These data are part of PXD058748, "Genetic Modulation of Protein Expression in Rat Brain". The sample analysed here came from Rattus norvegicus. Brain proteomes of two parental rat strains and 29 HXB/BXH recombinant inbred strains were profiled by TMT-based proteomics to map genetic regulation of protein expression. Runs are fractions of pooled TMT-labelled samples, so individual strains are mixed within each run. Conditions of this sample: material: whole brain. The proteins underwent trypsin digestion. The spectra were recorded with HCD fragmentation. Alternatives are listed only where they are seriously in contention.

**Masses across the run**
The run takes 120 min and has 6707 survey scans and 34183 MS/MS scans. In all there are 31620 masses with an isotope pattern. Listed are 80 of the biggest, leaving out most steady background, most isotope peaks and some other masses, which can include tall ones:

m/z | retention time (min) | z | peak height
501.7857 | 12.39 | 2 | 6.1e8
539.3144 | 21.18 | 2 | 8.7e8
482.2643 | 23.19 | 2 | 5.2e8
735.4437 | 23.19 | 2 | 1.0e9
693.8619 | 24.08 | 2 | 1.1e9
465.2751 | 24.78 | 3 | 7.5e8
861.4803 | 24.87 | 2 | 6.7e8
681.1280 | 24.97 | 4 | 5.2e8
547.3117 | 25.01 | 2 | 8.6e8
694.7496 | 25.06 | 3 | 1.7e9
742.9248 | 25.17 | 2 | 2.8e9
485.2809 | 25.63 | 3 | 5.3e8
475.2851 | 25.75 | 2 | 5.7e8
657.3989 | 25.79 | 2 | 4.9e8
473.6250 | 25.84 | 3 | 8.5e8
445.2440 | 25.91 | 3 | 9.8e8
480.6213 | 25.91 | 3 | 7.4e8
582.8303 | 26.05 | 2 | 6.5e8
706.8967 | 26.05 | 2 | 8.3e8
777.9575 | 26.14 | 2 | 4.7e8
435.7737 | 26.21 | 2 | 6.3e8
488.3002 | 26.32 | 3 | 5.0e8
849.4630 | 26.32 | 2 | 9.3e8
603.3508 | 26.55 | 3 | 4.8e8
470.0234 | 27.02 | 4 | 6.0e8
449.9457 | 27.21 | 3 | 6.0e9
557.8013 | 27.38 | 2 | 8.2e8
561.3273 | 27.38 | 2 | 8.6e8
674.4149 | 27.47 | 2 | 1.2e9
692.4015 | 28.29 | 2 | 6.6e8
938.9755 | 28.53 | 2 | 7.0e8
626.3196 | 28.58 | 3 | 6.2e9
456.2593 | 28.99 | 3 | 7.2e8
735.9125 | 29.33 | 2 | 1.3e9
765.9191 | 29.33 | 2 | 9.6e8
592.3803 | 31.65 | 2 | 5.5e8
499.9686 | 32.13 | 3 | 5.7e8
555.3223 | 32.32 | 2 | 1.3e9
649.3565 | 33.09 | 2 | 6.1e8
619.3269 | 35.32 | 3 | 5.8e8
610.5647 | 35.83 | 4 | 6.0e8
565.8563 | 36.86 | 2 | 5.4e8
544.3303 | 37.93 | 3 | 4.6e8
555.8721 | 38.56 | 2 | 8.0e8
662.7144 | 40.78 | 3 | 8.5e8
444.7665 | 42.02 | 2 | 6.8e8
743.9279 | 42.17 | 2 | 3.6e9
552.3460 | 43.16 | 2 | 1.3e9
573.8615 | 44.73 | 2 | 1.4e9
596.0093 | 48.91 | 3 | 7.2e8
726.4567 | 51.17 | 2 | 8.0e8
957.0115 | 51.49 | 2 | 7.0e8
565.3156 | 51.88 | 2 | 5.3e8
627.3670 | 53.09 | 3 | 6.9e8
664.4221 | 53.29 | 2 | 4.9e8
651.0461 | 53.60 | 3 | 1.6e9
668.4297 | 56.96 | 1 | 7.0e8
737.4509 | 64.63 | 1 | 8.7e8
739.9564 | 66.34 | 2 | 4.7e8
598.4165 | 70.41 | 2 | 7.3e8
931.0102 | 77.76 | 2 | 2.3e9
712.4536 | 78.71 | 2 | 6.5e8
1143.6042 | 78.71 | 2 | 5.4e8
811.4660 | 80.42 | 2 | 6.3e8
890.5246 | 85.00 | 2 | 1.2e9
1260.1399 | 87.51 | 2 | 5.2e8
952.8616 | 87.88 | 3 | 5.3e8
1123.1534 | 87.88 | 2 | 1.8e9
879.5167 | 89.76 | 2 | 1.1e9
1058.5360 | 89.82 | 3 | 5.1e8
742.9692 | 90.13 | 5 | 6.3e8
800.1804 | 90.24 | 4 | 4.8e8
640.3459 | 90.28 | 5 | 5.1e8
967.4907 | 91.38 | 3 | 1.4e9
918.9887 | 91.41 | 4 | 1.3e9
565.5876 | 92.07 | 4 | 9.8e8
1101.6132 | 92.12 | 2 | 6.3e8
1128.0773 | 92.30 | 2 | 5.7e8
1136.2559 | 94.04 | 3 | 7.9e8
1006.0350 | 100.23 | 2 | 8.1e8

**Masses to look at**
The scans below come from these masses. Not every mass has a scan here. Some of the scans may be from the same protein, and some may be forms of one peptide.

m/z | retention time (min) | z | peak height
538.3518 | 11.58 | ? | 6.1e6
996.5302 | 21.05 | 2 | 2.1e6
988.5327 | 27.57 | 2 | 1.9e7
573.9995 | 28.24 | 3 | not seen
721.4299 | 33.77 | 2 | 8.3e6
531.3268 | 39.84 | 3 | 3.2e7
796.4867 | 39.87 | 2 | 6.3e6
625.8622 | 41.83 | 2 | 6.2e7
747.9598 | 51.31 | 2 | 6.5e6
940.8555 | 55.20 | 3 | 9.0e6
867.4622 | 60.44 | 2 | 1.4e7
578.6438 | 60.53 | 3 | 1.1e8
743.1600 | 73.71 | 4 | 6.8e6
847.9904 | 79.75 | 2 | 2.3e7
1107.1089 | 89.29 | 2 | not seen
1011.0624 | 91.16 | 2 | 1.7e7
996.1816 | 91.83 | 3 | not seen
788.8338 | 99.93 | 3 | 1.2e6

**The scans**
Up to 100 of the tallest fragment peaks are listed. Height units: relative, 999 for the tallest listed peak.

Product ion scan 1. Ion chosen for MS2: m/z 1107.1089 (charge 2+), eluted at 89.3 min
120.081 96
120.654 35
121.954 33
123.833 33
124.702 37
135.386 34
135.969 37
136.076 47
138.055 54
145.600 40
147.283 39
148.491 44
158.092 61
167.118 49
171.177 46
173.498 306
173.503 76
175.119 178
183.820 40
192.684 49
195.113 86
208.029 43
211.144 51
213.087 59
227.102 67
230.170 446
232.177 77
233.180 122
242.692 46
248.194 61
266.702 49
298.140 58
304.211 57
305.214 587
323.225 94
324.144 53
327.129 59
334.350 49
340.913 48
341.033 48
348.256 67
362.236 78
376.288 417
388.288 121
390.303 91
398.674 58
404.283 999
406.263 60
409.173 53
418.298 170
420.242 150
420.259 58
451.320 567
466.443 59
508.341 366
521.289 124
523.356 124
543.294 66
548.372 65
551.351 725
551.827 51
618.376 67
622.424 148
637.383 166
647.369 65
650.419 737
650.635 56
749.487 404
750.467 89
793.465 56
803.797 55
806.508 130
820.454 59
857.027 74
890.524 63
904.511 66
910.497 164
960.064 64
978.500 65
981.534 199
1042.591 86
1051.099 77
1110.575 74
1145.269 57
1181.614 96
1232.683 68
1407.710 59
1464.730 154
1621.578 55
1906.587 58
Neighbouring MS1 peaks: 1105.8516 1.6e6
Match: (tmtpro)-VFVVGPEAEAC(cam)LEGK(tmtpro)
Confidence in the match: high, 99%
From: Splicing factor, arginine/serine-rich 19 (Scaf1, Q63624)
Interpreted peaks: [(404.28, "b1+"), (650.42, "b3+"), (551.35, "b2+"), (305.21, "cleaved tag"), (451.32, "y1+"), (376.29, "a1+"), (749.49, "b4+"), (508.34, "y2+"), (981.53, "y6+"), (637.38, "y3+"), (910.50, "y5+"), (1464.73, "y11+"), (622.42, "a3+"), (806.51, "b5+"), (523.36, "a2+"), (120.08, "immonium F"), (1181.61, "y8+"), (750.47, "y4+"), (1110.58, "y7+"), (1232.68, "b9+"), (227.10, "internal PE"), (1407.71, "y10+"), (298.14, "internal PEA")]

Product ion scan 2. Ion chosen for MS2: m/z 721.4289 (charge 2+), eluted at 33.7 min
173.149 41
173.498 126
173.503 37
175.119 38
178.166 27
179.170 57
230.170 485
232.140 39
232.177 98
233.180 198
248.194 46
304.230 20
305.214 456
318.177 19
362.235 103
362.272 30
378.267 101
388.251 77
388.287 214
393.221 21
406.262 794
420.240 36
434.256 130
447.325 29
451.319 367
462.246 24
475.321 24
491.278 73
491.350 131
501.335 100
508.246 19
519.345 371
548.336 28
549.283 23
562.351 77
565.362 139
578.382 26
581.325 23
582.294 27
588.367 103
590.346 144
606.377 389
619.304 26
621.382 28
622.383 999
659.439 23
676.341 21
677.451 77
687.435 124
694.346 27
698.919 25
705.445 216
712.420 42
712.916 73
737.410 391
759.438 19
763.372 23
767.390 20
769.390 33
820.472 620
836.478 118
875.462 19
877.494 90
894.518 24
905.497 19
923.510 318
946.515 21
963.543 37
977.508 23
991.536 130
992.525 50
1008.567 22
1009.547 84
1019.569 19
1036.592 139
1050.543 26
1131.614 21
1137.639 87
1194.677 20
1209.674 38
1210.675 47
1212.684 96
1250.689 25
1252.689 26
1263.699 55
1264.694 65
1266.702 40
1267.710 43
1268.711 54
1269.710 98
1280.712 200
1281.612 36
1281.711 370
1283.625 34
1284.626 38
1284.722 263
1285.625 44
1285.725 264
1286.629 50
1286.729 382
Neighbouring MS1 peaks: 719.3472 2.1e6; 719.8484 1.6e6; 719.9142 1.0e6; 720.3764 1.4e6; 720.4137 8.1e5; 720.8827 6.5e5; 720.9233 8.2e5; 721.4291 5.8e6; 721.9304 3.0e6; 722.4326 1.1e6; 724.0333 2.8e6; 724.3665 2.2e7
Match: (tmtpro)-TISVDGNK(tmtpro)
Confidence in the match: high, 99%
From: Ras-related protein Rab-18 (Rab18, Q5EB77)
Interpreted peaks: [(622.38, "y3+"), (406.26, "b1+"), (820.47, "b5+"), (305.21, "cleaved tag"), (737.41, "y4+"), (606.38, "b3+"), (519.35, "b2+"), (451.32, "y1+"), (923.51, "y6+"), (705.45, "b4+"), (565.36, "y2+"), (1036.59, "y7+"), (491.35, "a2+"), (991.54, "b7+"), (687.44, "b4-H2O+"), (836.48, "y5+"), (588.37, "b3-H2O+"), (378.27, "a1+"), (501.34, "b2-H2O+"), (877.49, "b6+"), (677.45, "a4+"), (712.92, "prec-NH3++"), (712.42, "prec-H2O++"), (963.54, "a7+"), (548.34, "y2-NH3+"), (578.38, "a3+"), (1019.57, "y7-NH3+"), (905.50, "y6-H2O+")]

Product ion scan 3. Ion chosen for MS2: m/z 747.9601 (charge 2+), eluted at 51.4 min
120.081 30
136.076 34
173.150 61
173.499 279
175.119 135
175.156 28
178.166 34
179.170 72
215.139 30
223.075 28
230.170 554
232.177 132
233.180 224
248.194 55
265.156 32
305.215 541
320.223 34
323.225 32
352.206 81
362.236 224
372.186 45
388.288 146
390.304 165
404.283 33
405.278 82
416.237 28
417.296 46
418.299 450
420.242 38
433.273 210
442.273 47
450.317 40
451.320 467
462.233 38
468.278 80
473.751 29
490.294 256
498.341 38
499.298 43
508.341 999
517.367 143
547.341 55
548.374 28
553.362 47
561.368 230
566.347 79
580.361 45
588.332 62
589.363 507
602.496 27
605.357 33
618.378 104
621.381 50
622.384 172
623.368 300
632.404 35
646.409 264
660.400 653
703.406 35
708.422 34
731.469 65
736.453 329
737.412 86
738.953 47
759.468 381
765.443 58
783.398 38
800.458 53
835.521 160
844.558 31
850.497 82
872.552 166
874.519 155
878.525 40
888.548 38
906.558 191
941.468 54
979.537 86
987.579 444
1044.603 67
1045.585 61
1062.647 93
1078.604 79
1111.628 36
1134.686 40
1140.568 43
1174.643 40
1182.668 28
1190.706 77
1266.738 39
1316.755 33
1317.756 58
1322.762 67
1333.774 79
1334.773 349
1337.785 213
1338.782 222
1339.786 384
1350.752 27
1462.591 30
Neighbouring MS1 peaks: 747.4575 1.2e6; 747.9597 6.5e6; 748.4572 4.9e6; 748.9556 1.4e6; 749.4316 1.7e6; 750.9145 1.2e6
Match: (tmtpro)-GAGVAVLDGK(tmtpro)
Confidence in the match: high, 99%
From: Influenza virus NS1A binding protein (Predicted), isoform CRA_b (Ivns1abp, A6ICS0)
Interpreted peaks: [(508.34, "y2+"), (660.40, "b5+"), (305.22, "cleaved tag"), (589.36, "b4+"), (451.32, "y1+"), (987.58, "b8+"), (759.47, "b6+"), (736.45, "y4+"), (623.37, "y3+"), (490.29, "b3+"), (561.37, "a4+"), (362.24, "b1+"), (433.27, "b2+"), (906.56, "y6+"), (872.55, "b7+"), (835.52, "y5+"), (1062.65, "y8+"), (405.28, "a2+"), (1044.60, "b9+"), (731.47, "a6+"), (738.95, "prec-H2O++"), (888.55, "y6-H2O+"), (632.40, "a5+"), (605.36, "y3-H2O+"), (844.56, "a7+")]
Probable second peptide in the scan: (tmtpro)-LVEIDNGK(tmtpro), charge 2, m/z 748.45; its peaks: b2+ 517.37, y3+ 622.38, b3+ 646.41, y4+ 737.41, y5+ 850.50, b5+ 874.52, y6+ 979.54, b7+ 1045.59, y7+ 1078.60

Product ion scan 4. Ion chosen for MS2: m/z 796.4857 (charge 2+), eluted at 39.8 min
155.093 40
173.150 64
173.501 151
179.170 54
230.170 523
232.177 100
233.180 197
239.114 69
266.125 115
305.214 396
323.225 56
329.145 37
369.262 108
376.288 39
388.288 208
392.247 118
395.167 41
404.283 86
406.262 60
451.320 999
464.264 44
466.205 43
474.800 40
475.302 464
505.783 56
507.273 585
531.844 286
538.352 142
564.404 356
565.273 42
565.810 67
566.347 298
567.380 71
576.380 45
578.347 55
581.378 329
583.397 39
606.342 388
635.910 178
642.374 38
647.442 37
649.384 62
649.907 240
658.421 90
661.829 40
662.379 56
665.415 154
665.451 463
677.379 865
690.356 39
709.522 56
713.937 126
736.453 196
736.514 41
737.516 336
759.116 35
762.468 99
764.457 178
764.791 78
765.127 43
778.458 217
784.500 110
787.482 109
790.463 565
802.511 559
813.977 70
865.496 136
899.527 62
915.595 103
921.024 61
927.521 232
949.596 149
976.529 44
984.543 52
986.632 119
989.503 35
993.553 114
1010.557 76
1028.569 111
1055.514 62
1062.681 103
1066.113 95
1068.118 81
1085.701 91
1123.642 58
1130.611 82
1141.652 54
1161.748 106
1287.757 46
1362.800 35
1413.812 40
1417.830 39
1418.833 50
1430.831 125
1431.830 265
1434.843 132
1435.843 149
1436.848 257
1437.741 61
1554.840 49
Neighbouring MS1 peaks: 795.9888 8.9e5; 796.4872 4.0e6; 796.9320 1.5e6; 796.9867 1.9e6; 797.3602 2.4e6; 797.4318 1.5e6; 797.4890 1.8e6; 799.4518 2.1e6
Match: (tmtpro)-SDVAIHTLK(tmtpro)
Confidence in the match: high, 99%
From: T-cell immunomodulatory protein (Itfg1, Q8R4E1)
Interpreted peaks: [(451.32, "y1+"), (677.38, "b4+"), (507.27, "b2+"), (790.46, "b5+"), (802.51, "y4+"), (665.45, "y3+"), (305.21, "cleaved tag"), (606.34, "b3+"), (564.40, "y2+"), (927.52, "b6+"), (986.63, "y6+"), (392.25, "b1+"), (1028.57, "b7+"), (784.50, "y4-H2O+"), (787.48, "prec-H2O++"), (915.60, "y5+"), (762.47, "a5+"), (1085.70, "y7+"), (1010.56, "b7-H2O+"), (239.11, "internal HT"), (899.53, "a6+"), (649.38, "a4+"), (1123.64, "b8-H2O+"), (505.78, "b7-H2O++"), (578.35, "a3+"), (1141.65, "b8+"), (464.26, "b6++"), (647.44, "y3-H2O+")]

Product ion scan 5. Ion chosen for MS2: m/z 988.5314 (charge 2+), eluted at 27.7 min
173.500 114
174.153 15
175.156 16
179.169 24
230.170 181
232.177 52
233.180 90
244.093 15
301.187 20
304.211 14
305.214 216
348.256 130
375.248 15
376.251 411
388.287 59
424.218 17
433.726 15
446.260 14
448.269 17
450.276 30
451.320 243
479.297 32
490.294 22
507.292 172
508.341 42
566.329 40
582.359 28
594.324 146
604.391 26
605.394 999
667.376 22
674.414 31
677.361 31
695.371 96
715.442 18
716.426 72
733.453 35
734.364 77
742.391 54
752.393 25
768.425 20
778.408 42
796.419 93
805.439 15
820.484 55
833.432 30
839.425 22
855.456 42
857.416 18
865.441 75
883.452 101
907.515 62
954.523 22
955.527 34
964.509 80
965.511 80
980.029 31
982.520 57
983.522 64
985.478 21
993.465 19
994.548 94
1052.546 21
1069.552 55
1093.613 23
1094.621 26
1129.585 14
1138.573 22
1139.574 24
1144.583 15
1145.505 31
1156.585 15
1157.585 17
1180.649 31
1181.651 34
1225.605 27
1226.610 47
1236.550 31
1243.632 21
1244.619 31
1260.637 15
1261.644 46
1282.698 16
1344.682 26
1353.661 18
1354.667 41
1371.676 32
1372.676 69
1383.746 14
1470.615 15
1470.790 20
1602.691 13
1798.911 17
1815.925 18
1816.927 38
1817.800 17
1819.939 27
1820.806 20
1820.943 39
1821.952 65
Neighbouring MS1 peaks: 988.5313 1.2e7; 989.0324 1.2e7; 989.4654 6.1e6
Match: (tmtpro)-AMSTTSVSSSQPGK(tmtpro)
Confidence in the match: high, 99%
From: Drebrin-like protein (Dbnl, Q9JHL4)
Interpreted peaks: [(605.39, "y3+"), (376.25, "b1+"), (451.32, "y1+"), (305.21, "cleaved tag"), (507.29, "b2+"), (594.32, "b3+"), (348.26, "a1+"), (883.45, "b6+"), (695.37, "b4+"), (994.55, "y7+"), (796.42, "b5+"), (965.51, "b7-H2O+ iso1"), (964.51, "b7-H2O+"), (865.44, "b6-H2O+"), (716.43, "y4-NH3+"), (983.52, "b7+ iso1"), (907.52, "y6+"), (982.52, "b7+"), (1069.55, "b8+"), (820.48, "y5+"), (778.41, "b5-H2O+"), (855.46, "a6+"), (508.34, "y2+"), (566.33, "a3+"), (733.45, "y4+"), (1181.65, "y9+ iso1"), (479.30, "a2+"), (1371.68, "b11+"), (980.03, "prec-NH3++"), (1180.65, "y9+"), (677.36, "b4-H2O+"), (1225.61, "b10-H2O+"), (1094.62, "y8+ iso1"), (1139.57, "b9-H2O+ iso1"), (1093.61, "y8+"), (954.52, "a7+"), (1138.57, "b9-H2O+"), (667.38, "a4+"), (768.43, "a5+"), (1353.66, "b11-H2O+"), (715.44, "y4-H2O+"), (1157.59, "b9+ iso1"), (1156.59, "b9+")]

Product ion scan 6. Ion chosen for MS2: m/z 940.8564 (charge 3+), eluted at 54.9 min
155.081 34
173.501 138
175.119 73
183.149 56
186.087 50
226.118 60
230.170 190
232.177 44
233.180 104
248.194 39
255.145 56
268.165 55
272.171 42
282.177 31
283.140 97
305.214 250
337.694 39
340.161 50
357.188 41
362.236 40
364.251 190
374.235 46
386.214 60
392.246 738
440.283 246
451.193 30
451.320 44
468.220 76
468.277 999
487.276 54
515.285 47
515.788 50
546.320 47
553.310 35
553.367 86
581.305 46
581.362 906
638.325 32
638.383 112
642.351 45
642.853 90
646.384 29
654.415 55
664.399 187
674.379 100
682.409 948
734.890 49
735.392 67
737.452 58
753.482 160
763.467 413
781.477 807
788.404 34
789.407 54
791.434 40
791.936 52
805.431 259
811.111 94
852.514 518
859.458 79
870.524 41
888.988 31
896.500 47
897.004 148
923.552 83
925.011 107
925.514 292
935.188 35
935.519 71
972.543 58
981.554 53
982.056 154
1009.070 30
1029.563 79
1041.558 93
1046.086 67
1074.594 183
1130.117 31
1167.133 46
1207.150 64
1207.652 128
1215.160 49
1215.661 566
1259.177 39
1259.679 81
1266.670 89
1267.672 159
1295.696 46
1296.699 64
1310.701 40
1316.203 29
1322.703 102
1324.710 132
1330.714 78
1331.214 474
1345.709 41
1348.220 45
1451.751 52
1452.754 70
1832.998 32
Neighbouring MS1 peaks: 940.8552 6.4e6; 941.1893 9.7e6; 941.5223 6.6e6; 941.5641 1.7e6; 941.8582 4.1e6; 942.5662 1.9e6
Match: (tmtpro)-SPGQGQLGPLLGQPQPRPPPQGGPR
Confidence in the match: high, 99%
From: Synapsin-3 (Syn3, O70441)
Interpreted peaks: [(392.25, "b1+"), (805.43, "y8+"), (305.21, "cleaved tag"), (364.25, "a1+"), (925.01, "y18++"), (674.38, "b4+"), (1041.56, "y10-NH3+"), (1266.67, "y12-NH3+"), (1029.56, "b8+"), (859.46, "b6+"), (175.12, "y1+"), (935.52, "prec-NH3+++ iso1"), (1452.75, "y14-NH3+ iso1"), (735.39, "y14++ iso1"), (386.21, "y4+"), (972.54, "b7+"), (255.15, "y2-NH3+"), (981.55, "y19++"), (1451.75, "y14-NH3+"), (791.94, "y15++ iso1"), (734.89, "y14++"), (1215.16, "y24++"), (896.50, "y17++"), (546.32, "b3+"), (642.35, "y12++"), (272.17, "y2+"), (791.43, "y15++"), (935.19, "prec-NH3+++"), (788.40, "y8-NH3+"), (646.38, "a4+")]

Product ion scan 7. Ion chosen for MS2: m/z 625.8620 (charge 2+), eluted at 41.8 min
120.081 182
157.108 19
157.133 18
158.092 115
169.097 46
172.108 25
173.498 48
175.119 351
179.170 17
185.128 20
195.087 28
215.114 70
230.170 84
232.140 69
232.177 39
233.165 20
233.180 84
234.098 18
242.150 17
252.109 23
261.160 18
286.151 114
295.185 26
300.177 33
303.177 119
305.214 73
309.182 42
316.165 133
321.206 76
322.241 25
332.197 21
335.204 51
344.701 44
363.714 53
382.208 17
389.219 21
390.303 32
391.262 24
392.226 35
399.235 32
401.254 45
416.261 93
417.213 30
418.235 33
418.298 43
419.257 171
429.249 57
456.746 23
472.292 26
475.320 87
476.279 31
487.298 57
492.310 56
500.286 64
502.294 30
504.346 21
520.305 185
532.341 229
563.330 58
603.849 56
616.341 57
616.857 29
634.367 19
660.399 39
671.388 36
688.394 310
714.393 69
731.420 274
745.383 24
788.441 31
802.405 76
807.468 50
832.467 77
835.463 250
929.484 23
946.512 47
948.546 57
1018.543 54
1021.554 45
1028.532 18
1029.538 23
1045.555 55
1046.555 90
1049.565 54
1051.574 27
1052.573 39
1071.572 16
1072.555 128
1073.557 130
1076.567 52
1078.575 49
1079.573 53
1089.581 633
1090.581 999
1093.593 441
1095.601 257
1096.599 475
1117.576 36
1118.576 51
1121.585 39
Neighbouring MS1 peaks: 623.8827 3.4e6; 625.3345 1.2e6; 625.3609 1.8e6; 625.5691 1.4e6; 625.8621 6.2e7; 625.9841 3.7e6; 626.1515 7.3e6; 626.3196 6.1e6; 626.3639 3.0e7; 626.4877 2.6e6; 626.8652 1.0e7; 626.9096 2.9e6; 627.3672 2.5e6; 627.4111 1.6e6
Match: (tmtpro)-NTPAFLAGR
Confidence in the match: high, 99%
From: Annexin A3 (Anxa3, P14669)
Interpreted peaks: [(175.12, "y1+"), (688.39, "b4+"), (731.42, "y7+"), (835.46, "b5+"), (520.31, "b2+"), (120.08, "immonium F"), (419.26, "b1+"), (316.17, "internal PAF"), (303.18, "y3+"), (158.09, "y1-NH3+"), (286.15, "y3-NH3+"), (416.26, "y4+"), (832.47, "y8+"), (305.21, "cleaved tag"), (215.11, "y2-NH3+"), (232.14, "y2+"), (714.39, "y7-NH3+"), (500.29, "internal PAFLA"), (563.33, "y5+"), (948.55, "b6+"), (429.25, "internal PAFL"), (492.31, "a2+"), (807.47, "a5+"), (660.40, "a4+"), (399.24, "y4-NH3+"), (417.21, "internal TPAF"), (502.29, "b2-H2O+"), (616.86, "prec-H2O++"), (391.26, "a1+"), (332.20, "internal AFL"), (389.22, "internal FLAG"), (634.37, "y6+"), (157.11, "y1-H2O+"), (242.15, "internal LAG")]

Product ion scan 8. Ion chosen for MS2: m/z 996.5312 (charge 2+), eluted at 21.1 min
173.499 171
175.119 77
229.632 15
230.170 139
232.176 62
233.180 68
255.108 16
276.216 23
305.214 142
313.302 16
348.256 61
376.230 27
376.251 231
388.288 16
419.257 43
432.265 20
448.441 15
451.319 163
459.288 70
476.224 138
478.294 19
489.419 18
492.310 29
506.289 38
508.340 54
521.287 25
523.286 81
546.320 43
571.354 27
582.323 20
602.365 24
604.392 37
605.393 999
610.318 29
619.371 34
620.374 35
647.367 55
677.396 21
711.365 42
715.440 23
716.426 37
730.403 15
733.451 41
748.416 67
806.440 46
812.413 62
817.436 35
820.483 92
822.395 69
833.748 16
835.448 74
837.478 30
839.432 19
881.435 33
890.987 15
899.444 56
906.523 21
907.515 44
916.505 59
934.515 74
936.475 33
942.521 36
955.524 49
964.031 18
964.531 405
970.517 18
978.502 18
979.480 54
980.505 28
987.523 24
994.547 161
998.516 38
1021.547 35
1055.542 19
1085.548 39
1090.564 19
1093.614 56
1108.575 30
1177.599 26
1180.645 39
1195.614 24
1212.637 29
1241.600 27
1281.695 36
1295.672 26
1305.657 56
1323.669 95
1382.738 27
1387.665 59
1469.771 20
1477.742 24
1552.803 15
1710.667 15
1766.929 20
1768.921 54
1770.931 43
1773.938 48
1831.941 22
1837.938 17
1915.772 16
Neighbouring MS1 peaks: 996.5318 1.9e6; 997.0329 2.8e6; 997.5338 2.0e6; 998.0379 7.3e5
Compared with scan 5, this peptide measures about 16.00 Da heavier. The peaks in common include that scan's y2+, y3+, y4+, y5+, y6+, y7+, y8+ and y9+. Moved by the same mass: scan 5's b2+ to 523.29, b3+ to 610.32, b4+ to 711.37, b5+ to 812.41, b6+ to 899.44.
Match: (tmtpro)-AM(ox)STTSVSSSQPGK(tmtpro)
Confidence in the match: high, 99%
From: Drebrin-like protein (Dbnl, Q9JHL4)
Interpreted peaks: [(605.39, "y3+"), (964.53, "prec-CH4SO++"), (376.25, "b1+"), (451.32, "y1+"), (994.55, "y7+"), (305.21, "cleaved tag"), (1323.67, "b11-CH4SO+"), (820.48, "y5+"), (523.29, "b2+"), (835.45, "b6-CH4SO+"), (934.52, "b7-CH4SO+"), (459.29, "b2-CH4SO+"), (748.42, "b5-CH4SO+"), (812.41, "b5+"), (348.26, "a1+"), (1387.67, "b11+"), (1093.61, "y8+"), (899.44, "b6+"), (647.37, "b4-CH4SO+"), (508.34, "y2+"), (907.52, "y6+"), (546.32, "b3-CH4SO+"), (711.37, "b4+"), (733.45, "y4+"), (1180.65, "y9+"), (1085.55, "b8+"), (998.52, "b7+"), (716.43, "y4-NH3+"), (1281.70, "y10+"), (1021.55, "b8-CH4SO+"), (881.44, "b6-H2O+"), (1108.58, "b9-CH4SO+"), (610.32, "b3+"), (980.51, "b7-H2O+"), (1241.60, "b10-H2O+"), (1382.74, "y11+"), (1195.61, "b10-CH4SO+"), (987.52, "prec-H2O++"), (1477.74, "b13-CH4SO+"), (715.44, "y4-H2O+"), (582.32, "a3+"), (1469.77, "y12+"), (970.52, "a7+"), (1552.80, "y13-CH4SO+")]

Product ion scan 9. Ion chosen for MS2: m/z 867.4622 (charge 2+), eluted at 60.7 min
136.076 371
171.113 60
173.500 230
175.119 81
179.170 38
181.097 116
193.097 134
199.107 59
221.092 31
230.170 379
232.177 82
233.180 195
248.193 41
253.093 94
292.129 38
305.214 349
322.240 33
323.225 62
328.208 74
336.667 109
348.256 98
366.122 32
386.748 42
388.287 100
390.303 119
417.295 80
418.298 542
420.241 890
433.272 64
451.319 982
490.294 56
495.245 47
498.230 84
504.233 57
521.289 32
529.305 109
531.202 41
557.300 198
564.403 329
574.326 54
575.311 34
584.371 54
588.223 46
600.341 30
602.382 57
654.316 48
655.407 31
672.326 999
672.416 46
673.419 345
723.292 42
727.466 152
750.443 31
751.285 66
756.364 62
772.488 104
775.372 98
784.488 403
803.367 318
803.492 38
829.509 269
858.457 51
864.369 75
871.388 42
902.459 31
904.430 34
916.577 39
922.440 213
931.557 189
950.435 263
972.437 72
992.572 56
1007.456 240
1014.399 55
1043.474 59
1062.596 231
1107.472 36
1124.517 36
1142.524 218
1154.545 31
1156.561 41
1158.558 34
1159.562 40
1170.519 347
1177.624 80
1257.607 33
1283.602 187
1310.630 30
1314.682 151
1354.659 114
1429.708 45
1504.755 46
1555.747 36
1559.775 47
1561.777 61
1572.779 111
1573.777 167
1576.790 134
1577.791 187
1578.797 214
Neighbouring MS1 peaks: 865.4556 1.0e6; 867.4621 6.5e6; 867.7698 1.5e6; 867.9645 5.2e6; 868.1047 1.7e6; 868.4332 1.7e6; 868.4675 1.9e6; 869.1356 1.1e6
Match: (tmtpro)-DHDMFGYIK(tmtpro)
Confidence in the match: high, 99%
From: NADH dehydrogenase [ubiquinone] 1 subunit C2 (Ndufc2, A6I691)
Interpreted peaks: [(672.33, "b3+"), (451.32, "y1+"), (420.24, "b1+"), (784.49, "y4+"), (136.08, "immonium Y"), (305.21, "cleaved tag"), (1170.52, "b7+"), (564.40, "y2+"), (803.37, "b4+"), (950.44, "b5+"), (1007.46, "b6+"), (1062.60, "y6+"), (1142.52, "a7+"), (922.44, "a5+"), (557.30, "b2+"), (931.56, "y5+"), (1283.60, "b8+"), (727.47, "y3+"), (1314.68, "y8+"), (193.10, "internal GY-CO"), (529.31, "a2+"), (775.37, "a4+"), (253.09, "internal HD"), (1177.62, "y7+"), (504.23, "b6++"), (858.46, "prec-H2O++"), (654.32, "b3-H2O+"), (531.20, "internal HDMF"), (221.09, "internal GY")]

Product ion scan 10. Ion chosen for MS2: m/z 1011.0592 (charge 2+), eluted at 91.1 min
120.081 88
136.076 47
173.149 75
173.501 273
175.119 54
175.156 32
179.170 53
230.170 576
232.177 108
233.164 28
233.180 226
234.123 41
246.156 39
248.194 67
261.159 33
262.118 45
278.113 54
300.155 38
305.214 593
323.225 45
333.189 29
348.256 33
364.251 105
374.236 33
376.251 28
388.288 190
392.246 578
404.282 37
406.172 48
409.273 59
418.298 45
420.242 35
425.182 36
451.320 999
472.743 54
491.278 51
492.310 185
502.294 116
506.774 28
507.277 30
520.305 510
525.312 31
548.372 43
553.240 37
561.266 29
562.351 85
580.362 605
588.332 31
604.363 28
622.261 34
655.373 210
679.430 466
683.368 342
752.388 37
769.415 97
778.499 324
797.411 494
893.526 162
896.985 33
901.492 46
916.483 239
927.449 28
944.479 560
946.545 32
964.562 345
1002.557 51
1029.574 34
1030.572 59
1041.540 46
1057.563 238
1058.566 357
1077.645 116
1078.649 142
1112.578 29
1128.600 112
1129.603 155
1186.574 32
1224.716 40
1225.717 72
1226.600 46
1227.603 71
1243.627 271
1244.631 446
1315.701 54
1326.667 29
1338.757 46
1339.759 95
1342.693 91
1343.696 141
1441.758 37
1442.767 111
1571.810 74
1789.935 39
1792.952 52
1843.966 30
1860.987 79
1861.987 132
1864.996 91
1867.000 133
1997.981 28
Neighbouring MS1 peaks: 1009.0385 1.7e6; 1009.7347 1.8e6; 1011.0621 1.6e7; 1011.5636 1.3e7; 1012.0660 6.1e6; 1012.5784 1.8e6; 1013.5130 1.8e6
Match: (tmtpro)-SQYNFIADVVEK(tmtpro)
Confidence in the match: high, 99%
From: Serine protease HTRA2, mitochondrial (Htra2, F7FLZ6)
Interpreted peaks: [(451.32, "y1+"), (580.36, "y2+"), (305.21, "cleaved tag"), (392.25, "b1+"), (944.48, "b5+"), (520.31, "b2+"), (797.41, "b4+"), (679.43, "y3+"), (964.56, "y6+"), (683.37, "b3+"), (778.50, "y4+"), (1243.63, "b8+"), (916.48, "a5+"), (1057.56, "b6+"), (655.37, "a3+"), (492.31, "a2+"), (893.53, "y5+"), (1129.60, "b7+ iso1"), (1078.65, "y7+ iso1"), (1343.70, "b9+ iso1"), (502.29, "b2-H2O+"), (1077.65, "y7+"), (1128.60, "b7+"), (364.25, "a1+"), (769.42, "a4+"), (1342.69, "b9+"), (120.08, "immonium F"), (562.35, "y2-H2O+"), (278.11, "internal YN"), (1002.56, "prec-NH3++"), (406.17, "internal QYN"), (136.08, "immonium Y"), (1226.60, "b8-NH3+"), (1338.76, "y9+"), (262.12, "internal NF"), (234.12, "internal NF-CO"), (1224.72, "y8+"), (300.16, "internal IAD"), (1441.76, "b10+"), (553.24, "internal QYNF"), (425.18, "internal YNF"), (1029.57, "a6+"), (261.16, "internal FI"), (946.55, "y6-H2O+"), (233.16, "internal FI-CO"), (927.45, "b5-NH3+")]

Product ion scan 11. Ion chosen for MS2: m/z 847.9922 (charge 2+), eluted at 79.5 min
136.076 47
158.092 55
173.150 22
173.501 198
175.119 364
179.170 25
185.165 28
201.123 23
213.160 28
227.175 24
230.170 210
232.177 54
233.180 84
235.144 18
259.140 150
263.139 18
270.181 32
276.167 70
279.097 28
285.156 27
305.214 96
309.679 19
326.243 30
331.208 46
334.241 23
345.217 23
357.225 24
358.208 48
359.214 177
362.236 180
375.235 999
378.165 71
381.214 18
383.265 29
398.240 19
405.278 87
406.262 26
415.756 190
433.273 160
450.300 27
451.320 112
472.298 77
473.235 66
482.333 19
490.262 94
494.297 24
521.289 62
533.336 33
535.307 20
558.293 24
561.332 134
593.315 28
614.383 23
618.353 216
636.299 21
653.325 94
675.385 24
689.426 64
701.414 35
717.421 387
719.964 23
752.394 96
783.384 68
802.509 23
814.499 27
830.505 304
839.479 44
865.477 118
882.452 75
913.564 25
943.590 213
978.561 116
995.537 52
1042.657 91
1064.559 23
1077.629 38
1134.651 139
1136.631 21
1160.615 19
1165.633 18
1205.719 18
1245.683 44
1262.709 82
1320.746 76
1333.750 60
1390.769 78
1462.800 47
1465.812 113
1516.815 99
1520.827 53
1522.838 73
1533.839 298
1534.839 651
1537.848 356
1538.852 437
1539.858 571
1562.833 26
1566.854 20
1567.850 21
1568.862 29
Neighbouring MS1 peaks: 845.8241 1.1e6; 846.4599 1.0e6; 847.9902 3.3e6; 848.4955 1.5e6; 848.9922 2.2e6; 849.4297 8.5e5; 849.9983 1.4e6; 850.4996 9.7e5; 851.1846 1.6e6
Match: (tmtpro)-GAQGVILVYDVTR
Confidence in the match: high, 99%
From: Ras-related protein Rab-18 (Rab18, Q5EB77)
Interpreted peaks: [(375.24, "y3+"), (717.42, "b5+"), (175.12, "y1+"), (830.51, "b6+"), (618.35, "b4+"), (943.59, "b7+"), (362.24, "b1+"), (433.27, "b2+"), (259.14, "y2-NH3+"), (1134.65, "y10+"), (561.33, "b3+"), (865.48, "y7+"), (978.56, "y8+"), (752.39, "y6+"), (305.21, "cleaved tag"), (653.33, "y5+"), (490.26, "y4+"), (1042.66, "b8+"), (405.28, "a2+"), (1262.71, "y11+"), (1320.75, "b10+"), (378.17, "internal VYD"), (276.17, "y2+"), (473.24, "y4-NH3+"), (689.43, "a5+"), (1333.75, "y12+"), (158.09, "y1-NH3+"), (358.21, "y3-NH3+"), (136.08, "immonium Y"), (839.48, "prec-NH3++"), (1245.68, "y11-NH3+"), (1077.63, "y9+"), (533.34, "a3+"), (270.18, "internal GVI"), (326.24, "internal VIL"), (383.27, "internal GVIL"), (213.16, "internal VI"), (185.17, "internal VI-CO"), (279.10, "internal YD"), (285.16, "internal QGV"), (227.18, "internal IL"), (357.23, "y3-H2O+"), (334.24, "a1+"), (802.51, "a6+"), (201.12, "internal VT"), (636.30, "y5-NH3+"), (398.24, "internal QGVI"), (1205.72, "b9+"), (263.14, "internal VY"), (235.14, "internal VY-CO")]

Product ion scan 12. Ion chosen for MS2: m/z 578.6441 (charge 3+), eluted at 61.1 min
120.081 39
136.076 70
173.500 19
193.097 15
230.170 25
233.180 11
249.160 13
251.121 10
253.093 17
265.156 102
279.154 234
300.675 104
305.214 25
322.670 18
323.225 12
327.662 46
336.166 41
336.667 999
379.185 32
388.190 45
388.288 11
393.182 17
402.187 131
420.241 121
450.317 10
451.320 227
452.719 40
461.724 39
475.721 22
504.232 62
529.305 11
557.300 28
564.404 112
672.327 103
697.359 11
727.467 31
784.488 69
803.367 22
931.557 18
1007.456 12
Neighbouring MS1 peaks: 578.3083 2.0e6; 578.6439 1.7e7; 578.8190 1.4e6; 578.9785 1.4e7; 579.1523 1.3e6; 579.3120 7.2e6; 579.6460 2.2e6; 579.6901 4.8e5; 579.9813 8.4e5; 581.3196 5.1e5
The same neutral mass as scan 9, at another charge and at about the same time. The peaks in common include scan 9's b4+, b6+, b6++, y1+, y2+, y3+, y4+ and y5+.
Match: (tmtpro)-DHDMFGYIK(tmtpro)
Confidence in the match: high, 99%
From: NADH dehydrogenase [ubiquinone] 1 subunit C2 (Ndufc2, A6I691)
Interpreted peaks: [(336.67, "b3++"), (279.15, "b2++"), (451.32, "y1+"), (402.19, "b4++"), (420.24, "b1+"), (564.40, "y2+"), (672.33, "b3+"), (136.08, "immonium Y"), (784.49, "y4+"), (504.23, "b6++"), (327.66, "b3-H2O++"), (120.08, "immonium F"), (727.47, "y3+"), (557.30, "b2+"), (305.21, "cleaved tag"), (803.37, "b4+"), (475.72, "b5++"), (931.56, "y5+"), (253.09, "internal HD"), (393.18, "b4-H2O++"), (1007.46, "b6+"), (529.31, "a2+")]

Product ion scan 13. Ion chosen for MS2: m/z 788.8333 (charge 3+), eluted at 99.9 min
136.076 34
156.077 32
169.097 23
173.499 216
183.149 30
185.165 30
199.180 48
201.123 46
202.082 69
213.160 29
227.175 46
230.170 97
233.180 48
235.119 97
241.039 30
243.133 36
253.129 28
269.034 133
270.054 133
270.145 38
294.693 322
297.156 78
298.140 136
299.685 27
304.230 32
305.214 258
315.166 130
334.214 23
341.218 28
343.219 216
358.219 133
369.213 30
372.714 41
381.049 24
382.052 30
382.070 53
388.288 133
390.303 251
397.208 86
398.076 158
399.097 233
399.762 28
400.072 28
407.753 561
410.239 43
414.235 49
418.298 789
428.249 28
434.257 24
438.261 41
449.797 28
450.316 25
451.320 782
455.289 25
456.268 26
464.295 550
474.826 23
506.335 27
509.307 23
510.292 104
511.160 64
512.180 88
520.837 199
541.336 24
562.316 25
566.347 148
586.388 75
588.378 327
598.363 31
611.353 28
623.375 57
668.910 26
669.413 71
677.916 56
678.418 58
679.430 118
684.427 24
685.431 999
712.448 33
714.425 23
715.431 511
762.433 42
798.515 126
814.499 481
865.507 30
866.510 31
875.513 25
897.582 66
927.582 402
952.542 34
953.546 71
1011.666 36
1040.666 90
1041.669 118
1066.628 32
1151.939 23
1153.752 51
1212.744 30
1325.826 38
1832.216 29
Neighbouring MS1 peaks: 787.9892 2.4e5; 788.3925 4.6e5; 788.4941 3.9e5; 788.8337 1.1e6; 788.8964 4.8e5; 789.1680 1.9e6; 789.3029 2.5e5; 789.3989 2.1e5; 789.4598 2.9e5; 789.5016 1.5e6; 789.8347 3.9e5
Match: (tmtpro)-IPAEVLILNSIVLPHK(tmtpro)
Confidence in the match: high, 99%
From: Mannose-1-phosphate guanylyltransferase regulatory subunit alpha (Gmppa, Q5XIC1)
Interpreted peaks: [(685.43, "y3+"), (418.30, "b1+"), (451.32, "y1+"), (715.43, "b4+"), (814.50, "b5+"), (927.58, "b6+"), (588.38, "y2+"), (294.69, "y2++"), (305.21, "cleaved tag"), (390.30, "a1+"), (343.22, "y3++"), (298.14, "internal PAE"), (315.17, "internal LNS"), (798.52, "y4+"), (1041.67, "b7+ iso1"), (510.29, "internal PAEVL"), (235.12, "internal PH"), (1040.67, "b7+"), (397.21, "internal PAEV"), (297.16, "internal LNS-H2O"), (586.39, "b3+"), (202.08, "internal NS"), (897.58, "y5+"), (623.38, "internal PAEVLI"), (1153.75, "b8+"), (414.24, "internal NSIV"), (199.18, "internal LI-CO"), (201.12, "internal SI"), (227.18, "internal LI"), (185.17, "internal VL-CO"), (213.16, "internal VL"), (341.22, "internal ILN"), (428.25, "internal ILNS"), (399.76, "y4++"), (455.29, "internal EVLI"), (169.10, "internal PA")]

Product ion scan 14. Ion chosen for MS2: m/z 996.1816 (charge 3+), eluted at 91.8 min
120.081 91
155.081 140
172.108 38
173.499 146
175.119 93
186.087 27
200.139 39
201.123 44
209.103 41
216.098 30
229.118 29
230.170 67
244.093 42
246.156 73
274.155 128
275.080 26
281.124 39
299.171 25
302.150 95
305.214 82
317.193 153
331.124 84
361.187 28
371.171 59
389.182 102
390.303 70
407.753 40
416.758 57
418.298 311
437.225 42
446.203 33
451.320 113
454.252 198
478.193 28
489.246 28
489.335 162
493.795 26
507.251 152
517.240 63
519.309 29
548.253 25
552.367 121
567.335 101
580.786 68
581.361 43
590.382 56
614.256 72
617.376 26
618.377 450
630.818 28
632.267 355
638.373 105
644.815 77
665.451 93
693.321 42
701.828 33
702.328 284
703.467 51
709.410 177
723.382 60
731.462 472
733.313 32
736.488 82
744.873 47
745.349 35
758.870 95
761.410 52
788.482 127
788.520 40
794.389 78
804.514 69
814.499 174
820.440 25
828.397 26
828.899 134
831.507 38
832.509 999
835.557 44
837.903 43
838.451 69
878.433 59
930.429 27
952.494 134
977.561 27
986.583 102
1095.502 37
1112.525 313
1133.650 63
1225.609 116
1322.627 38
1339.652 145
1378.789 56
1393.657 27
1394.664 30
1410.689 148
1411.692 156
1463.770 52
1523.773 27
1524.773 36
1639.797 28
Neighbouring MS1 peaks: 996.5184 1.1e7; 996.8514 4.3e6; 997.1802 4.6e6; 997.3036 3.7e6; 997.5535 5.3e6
Match: (tmtpro)-LAELTPGFSGADIANIC(cam)NEAALHAAR
Confidence in the match: high, 99%
From: Mitochondrial inner membrane m-AAA protease component paraplegin (Spg7, Q7TT47)
Interpreted peaks: [(832.51, "b5+"), (731.46, "b4+"), (618.38, "b3+"), (1112.53, "y10+"), (418.30, "b1+"), (454.25, "y4+"), (709.41, "y7+"), (814.50, "b5-H2O+"), (489.34, "b2+"), (1411.69, "y13+ iso1"), (317.19, "y3+"), (1410.69, "y13+"), (1339.65, "y12+"), (155.08, "internal PG"), (952.49, "y9+"), (1225.61, "y11+"), (638.37, "y6+"), (389.18, "internal PGFS"), (986.58, "b7+"), (567.34, "y5+"), (302.15, "internal PGF"), (175.12, "y1+"), (120.08, "immonium F"), (331.12, "internal SGAD"), (305.21, "cleaved tag"), (246.16, "y2+"), (390.30, "a1+"), (838.45, "y8+"), (804.51, "a5+"), (1133.65, "b8+"), (517.24, "internal PGFSGA"), (590.38, "a3+"), (1463.77, "b12+"), (703.47, "a4+"), (201.12, "internal DI-CO"), (244.09, "internal NE"), (437.23, "y4-NH3+"), (209.10, "internal HA"), (1322.63, "y12-NH3+"), (1095.50, "y10-NH3+"), (1524.77, "y14+ iso1"), (446.20, "internal PGFSG"), (216.10, "internal SGA"), (1394.66, "y13-NH3+ iso1"), (229.12, "internal DI"), (1523.77, "y14+"), (186.09, "internal AN"), (1393.66, "y13-NH3+"), (275.08, "internal C(cam)N"), (548.25, "y10-NH3++"), (299.17, "internal IAN"), (820.44, "y8-H2O+")]

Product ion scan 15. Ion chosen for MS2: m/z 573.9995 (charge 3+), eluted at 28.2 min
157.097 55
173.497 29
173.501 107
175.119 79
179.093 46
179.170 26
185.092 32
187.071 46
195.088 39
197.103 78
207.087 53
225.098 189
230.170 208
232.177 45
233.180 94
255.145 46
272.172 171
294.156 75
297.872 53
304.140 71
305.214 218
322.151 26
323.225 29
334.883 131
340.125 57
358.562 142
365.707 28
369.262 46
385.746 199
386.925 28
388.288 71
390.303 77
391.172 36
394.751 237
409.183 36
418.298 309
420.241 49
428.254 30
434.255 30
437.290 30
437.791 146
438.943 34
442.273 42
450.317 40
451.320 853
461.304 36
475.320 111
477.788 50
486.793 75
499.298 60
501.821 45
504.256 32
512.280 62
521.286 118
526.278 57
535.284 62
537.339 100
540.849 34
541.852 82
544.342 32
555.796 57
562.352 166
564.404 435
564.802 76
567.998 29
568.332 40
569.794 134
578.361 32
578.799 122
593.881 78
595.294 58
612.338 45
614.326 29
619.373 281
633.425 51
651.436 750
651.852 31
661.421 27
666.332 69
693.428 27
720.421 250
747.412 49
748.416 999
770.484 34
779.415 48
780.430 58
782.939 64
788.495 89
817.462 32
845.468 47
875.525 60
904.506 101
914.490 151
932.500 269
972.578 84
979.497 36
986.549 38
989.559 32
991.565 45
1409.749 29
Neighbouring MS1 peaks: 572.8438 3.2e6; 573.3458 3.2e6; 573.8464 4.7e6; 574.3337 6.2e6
Match: (tmtpro)-LGSGEPSHSIK(tmtpro)
Confidence in the match: high, 99%
From: Arginyl-tRNA--protein transferase 1 (Ate1, A0A8I6AL43)
Interpreted peaks: [(748.42, "b5+"), (451.32, "y1+"), (651.44, "y3+"), (564.40, "y2+"), (418.30, "b1+"), (619.37, "b4+"), (932.50, "b7+"), (720.42, "a5+"), (394.75, "y4++"), (305.21, "cleaved tag"), (385.75, "y4-H2O++"), (225.10, "internal SH"), (562.35, "b3+"), (914.49, "b7-H2O+"), (569.79, "b9-H2O++"), (578.80, "b9++"), (475.32, "b2+"), (904.51, "a7+"), (788.50, "y4+"), (972.58, "y6+"), (197.10, "internal SH-CO"), (390.30, "a1+"), (486.79, "y6++"), (304.14, "internal PSH-H2O"), (535.28, "b8++"), (875.53, "y5+"), (526.28, "b8-H2O++"), (157.10, "internal PS-CO"), (207.09, "internal SH-H2O"), (633.43, "y3-H2O+"), (477.79, "y6-H2O++"), (845.47, "b6+"), (187.07, "internal GE"), (568.33, "prec-H2O+++ iso1"), (409.18, "internal PSHS"), (770.48, "y4-H2O+"), (185.09, "internal PS"), (544.34, "b3-H2O+"), (651.85, "y10++"), (568.00, "prec-H2O+++"), (322.15, "internal PSH")]

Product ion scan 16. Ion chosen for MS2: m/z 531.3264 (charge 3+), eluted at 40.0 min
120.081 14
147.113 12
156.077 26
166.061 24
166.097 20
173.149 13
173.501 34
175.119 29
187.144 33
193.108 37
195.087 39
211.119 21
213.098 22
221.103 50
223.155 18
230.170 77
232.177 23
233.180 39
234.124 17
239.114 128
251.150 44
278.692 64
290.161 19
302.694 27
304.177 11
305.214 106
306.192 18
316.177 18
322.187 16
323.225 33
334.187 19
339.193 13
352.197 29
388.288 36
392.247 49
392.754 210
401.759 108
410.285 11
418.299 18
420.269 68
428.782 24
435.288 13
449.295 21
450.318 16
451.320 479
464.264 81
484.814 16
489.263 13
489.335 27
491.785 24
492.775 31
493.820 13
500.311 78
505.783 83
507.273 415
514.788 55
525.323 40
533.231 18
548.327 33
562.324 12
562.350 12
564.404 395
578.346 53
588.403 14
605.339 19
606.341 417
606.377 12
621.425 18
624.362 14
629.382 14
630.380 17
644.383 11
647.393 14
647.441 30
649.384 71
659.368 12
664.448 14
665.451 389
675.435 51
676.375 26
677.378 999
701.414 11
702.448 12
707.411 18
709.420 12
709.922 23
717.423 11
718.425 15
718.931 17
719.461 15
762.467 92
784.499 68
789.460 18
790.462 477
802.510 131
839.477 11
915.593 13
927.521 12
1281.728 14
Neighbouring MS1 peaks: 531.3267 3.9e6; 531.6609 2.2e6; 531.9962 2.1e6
Same neutral mass as scan 4, at another charge and at about the same time. The peaks in common include that scan's b5+, b6+, b6++, y1+, y2+, y3+, y4+ and y5+.
Match: (tmtpro)-SDVAIHTLK(tmtpro)
Confidence in the match: high, 99%
From: T-cell immunomodulatory protein (Itfg1, Q8R4E1)
Interpreted peaks: [(677.38, "b4+"), (451.32, "y1+"), (790.46, "b5+"), (606.34, "b3+"), (507.27, "b2+"), (564.40, "y2+"), (665.45, "y3+"), (392.75, "y4-H2O++"), (802.51, "y4+"), (239.11, "internal HT"), (401.76, "y4++"), (305.21, "cleaved tag"), (762.47, "a5+"), (505.78, "b7-H2O++"), (464.26, "b6++"), (649.38, "a4+"), (784.50, "y4-H2O+"), (514.79, "b7++"), (578.35, "a3+"), (221.10, "internal HT-H2O"), (392.25, "b1+"), (251.15, "internal IH"), (525.32, "prec-H2O+++"), (647.44, "y3-H2O+"), (352.20, "internal IHT"), (211.12, "internal HT-CO"), (449.30, "y5-H2O++"), (334.19, "internal IHT-H2O"), (223.16, "internal IH-CO"), (322.19, "internal AIH"), (484.81, "y6-H2O++"), (493.82, "y6++"), (915.59, "y5+"), (489.26, "b2-H2O+"), (562.32, "b8-H2O++"), (659.37, "b4-H2O+"), (927.52, "b6+")]

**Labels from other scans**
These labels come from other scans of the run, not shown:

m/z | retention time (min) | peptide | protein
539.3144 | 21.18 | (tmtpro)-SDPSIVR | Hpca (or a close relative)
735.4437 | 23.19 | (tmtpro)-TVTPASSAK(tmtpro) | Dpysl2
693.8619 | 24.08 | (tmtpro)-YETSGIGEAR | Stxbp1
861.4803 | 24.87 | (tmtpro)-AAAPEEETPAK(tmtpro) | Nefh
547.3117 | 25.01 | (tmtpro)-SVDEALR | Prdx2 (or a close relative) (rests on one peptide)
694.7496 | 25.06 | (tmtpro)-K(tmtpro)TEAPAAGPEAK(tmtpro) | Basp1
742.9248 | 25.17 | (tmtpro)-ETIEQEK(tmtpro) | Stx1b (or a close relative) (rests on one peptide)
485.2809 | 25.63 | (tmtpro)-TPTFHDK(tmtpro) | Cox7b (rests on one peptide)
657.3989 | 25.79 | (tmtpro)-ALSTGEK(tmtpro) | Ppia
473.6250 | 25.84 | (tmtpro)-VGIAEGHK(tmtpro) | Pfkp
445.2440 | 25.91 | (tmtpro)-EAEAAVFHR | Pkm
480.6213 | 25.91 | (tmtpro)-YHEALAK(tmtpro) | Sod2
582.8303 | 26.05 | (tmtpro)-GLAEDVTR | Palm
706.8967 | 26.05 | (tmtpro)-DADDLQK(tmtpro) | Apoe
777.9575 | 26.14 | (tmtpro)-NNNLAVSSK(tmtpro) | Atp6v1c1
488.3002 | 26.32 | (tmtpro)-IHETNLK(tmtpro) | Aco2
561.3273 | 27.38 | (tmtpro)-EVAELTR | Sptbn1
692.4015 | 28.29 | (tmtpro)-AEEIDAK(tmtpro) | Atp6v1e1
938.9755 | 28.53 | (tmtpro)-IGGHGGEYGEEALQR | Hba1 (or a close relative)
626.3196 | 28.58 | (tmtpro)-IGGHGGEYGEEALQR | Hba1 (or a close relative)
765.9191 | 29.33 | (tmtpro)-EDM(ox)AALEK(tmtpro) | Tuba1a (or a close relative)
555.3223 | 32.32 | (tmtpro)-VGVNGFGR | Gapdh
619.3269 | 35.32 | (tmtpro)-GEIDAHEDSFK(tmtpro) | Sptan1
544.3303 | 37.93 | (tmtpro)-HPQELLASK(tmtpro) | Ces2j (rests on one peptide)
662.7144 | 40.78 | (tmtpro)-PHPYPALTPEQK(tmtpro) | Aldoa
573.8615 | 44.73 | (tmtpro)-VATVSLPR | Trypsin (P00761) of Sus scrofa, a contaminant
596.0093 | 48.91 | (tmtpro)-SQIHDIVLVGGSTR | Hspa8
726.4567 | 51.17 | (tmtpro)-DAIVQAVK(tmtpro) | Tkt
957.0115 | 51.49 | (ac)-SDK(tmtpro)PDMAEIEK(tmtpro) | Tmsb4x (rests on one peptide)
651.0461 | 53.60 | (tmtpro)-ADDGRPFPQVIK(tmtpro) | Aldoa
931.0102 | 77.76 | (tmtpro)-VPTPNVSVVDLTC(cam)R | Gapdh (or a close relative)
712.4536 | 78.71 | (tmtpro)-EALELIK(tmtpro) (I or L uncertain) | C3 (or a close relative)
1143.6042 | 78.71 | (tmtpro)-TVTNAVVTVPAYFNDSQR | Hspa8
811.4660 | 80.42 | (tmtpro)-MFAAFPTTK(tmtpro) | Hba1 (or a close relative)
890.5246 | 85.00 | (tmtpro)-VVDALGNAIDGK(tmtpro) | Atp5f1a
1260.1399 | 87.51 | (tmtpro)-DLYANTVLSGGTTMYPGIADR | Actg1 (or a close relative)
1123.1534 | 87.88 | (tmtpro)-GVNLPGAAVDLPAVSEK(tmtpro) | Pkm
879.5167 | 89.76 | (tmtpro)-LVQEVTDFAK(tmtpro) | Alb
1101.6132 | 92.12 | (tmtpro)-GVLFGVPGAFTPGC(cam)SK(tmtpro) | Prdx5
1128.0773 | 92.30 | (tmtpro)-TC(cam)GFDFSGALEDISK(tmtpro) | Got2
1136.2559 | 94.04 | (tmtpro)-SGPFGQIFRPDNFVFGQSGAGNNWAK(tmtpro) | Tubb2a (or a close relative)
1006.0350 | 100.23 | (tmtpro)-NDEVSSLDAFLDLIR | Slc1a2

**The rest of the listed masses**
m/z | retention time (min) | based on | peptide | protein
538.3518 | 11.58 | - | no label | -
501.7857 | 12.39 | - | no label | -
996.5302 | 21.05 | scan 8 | (tmtpro)-AM(ox)STTSVSSSQPGK(tmtpro) | Dbnl
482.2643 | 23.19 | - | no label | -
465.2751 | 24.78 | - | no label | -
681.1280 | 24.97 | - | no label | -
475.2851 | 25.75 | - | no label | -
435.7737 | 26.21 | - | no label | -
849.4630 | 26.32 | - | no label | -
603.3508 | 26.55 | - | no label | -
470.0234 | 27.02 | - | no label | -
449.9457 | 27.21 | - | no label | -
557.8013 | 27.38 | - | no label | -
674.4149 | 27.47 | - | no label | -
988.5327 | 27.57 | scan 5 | (tmtpro)-AMSTTSVSSSQPGK(tmtpro) | Dbnl
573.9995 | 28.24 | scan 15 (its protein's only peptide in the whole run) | (tmtpro)-LGSGEPSHSIK(tmtpro) | Ate1 (rests on one peptide)
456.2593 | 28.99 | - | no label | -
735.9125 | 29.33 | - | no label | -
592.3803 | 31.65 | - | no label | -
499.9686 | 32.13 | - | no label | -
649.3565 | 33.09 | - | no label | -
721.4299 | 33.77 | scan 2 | (tmtpro)-TISVDGNK(tmtpro) | Rab18
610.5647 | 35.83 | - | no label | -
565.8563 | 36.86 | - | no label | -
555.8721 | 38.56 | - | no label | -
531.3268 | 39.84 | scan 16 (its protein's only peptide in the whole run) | (tmtpro)-SDVAIHTLK(tmtpro) | Itfg1 (rests on one peptide)
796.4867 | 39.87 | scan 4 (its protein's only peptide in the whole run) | (tmtpro)-SDVAIHTLK(tmtpro) | Itfg1 (rests on one peptide)
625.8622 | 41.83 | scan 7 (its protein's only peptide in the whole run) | (tmtpro)-NTPAFLAGR | Anxa3 (rests on one peptide)
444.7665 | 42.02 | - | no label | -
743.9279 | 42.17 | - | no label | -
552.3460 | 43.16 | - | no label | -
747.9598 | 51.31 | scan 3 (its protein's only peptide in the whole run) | (tmtpro)-GAGVAVLDGK(tmtpro) | Ivns1abp (rests on one peptide)
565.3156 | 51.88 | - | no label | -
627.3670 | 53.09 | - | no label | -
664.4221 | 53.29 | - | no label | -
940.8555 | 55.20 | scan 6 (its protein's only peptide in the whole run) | (tmtpro)-SPGQGQLGPLLGQPQPRPPPQGGPR | Syn3 (rests on one peptide)
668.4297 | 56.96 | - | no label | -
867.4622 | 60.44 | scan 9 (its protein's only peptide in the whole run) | (tmtpro)-DHDMFGYIK(tmtpro) | Ndufc2 (rests on one peptide)
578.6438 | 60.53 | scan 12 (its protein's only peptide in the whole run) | (tmtpro)-DHDMFGYIK(tmtpro) | Ndufc2 (rests on one peptide)
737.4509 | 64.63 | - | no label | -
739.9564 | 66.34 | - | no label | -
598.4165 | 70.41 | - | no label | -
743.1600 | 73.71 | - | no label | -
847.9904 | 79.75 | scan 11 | (tmtpro)-GAQGVILVYDVTR | Rab18
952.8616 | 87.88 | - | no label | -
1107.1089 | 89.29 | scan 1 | (tmtpro)-VFVVGPEAEAC(cam)LEGK(tmtpro) | Scaf1
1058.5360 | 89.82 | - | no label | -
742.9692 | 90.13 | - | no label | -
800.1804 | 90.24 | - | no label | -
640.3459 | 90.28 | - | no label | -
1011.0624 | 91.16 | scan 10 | (tmtpro)-SQYNFIADVVEK(tmtpro) | Htra2
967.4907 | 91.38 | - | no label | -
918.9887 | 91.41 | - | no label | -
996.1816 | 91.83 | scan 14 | (tmtpro)-LAELTPGFSGADIANIC(cam)NEAALHAAR | Spg7
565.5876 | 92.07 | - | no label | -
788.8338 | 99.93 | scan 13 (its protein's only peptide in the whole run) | (tmtpro)-IPAEVLILNSIVLPHK(tmtpro) | Gmppa (rests on one peptide)

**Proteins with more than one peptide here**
- Scans 2 and 11: 2 peptides of Ras-related protein Rab-18 (Rab18, Q5EB77). These scans cover residues 49-56 and 80-92 of its 206 residues.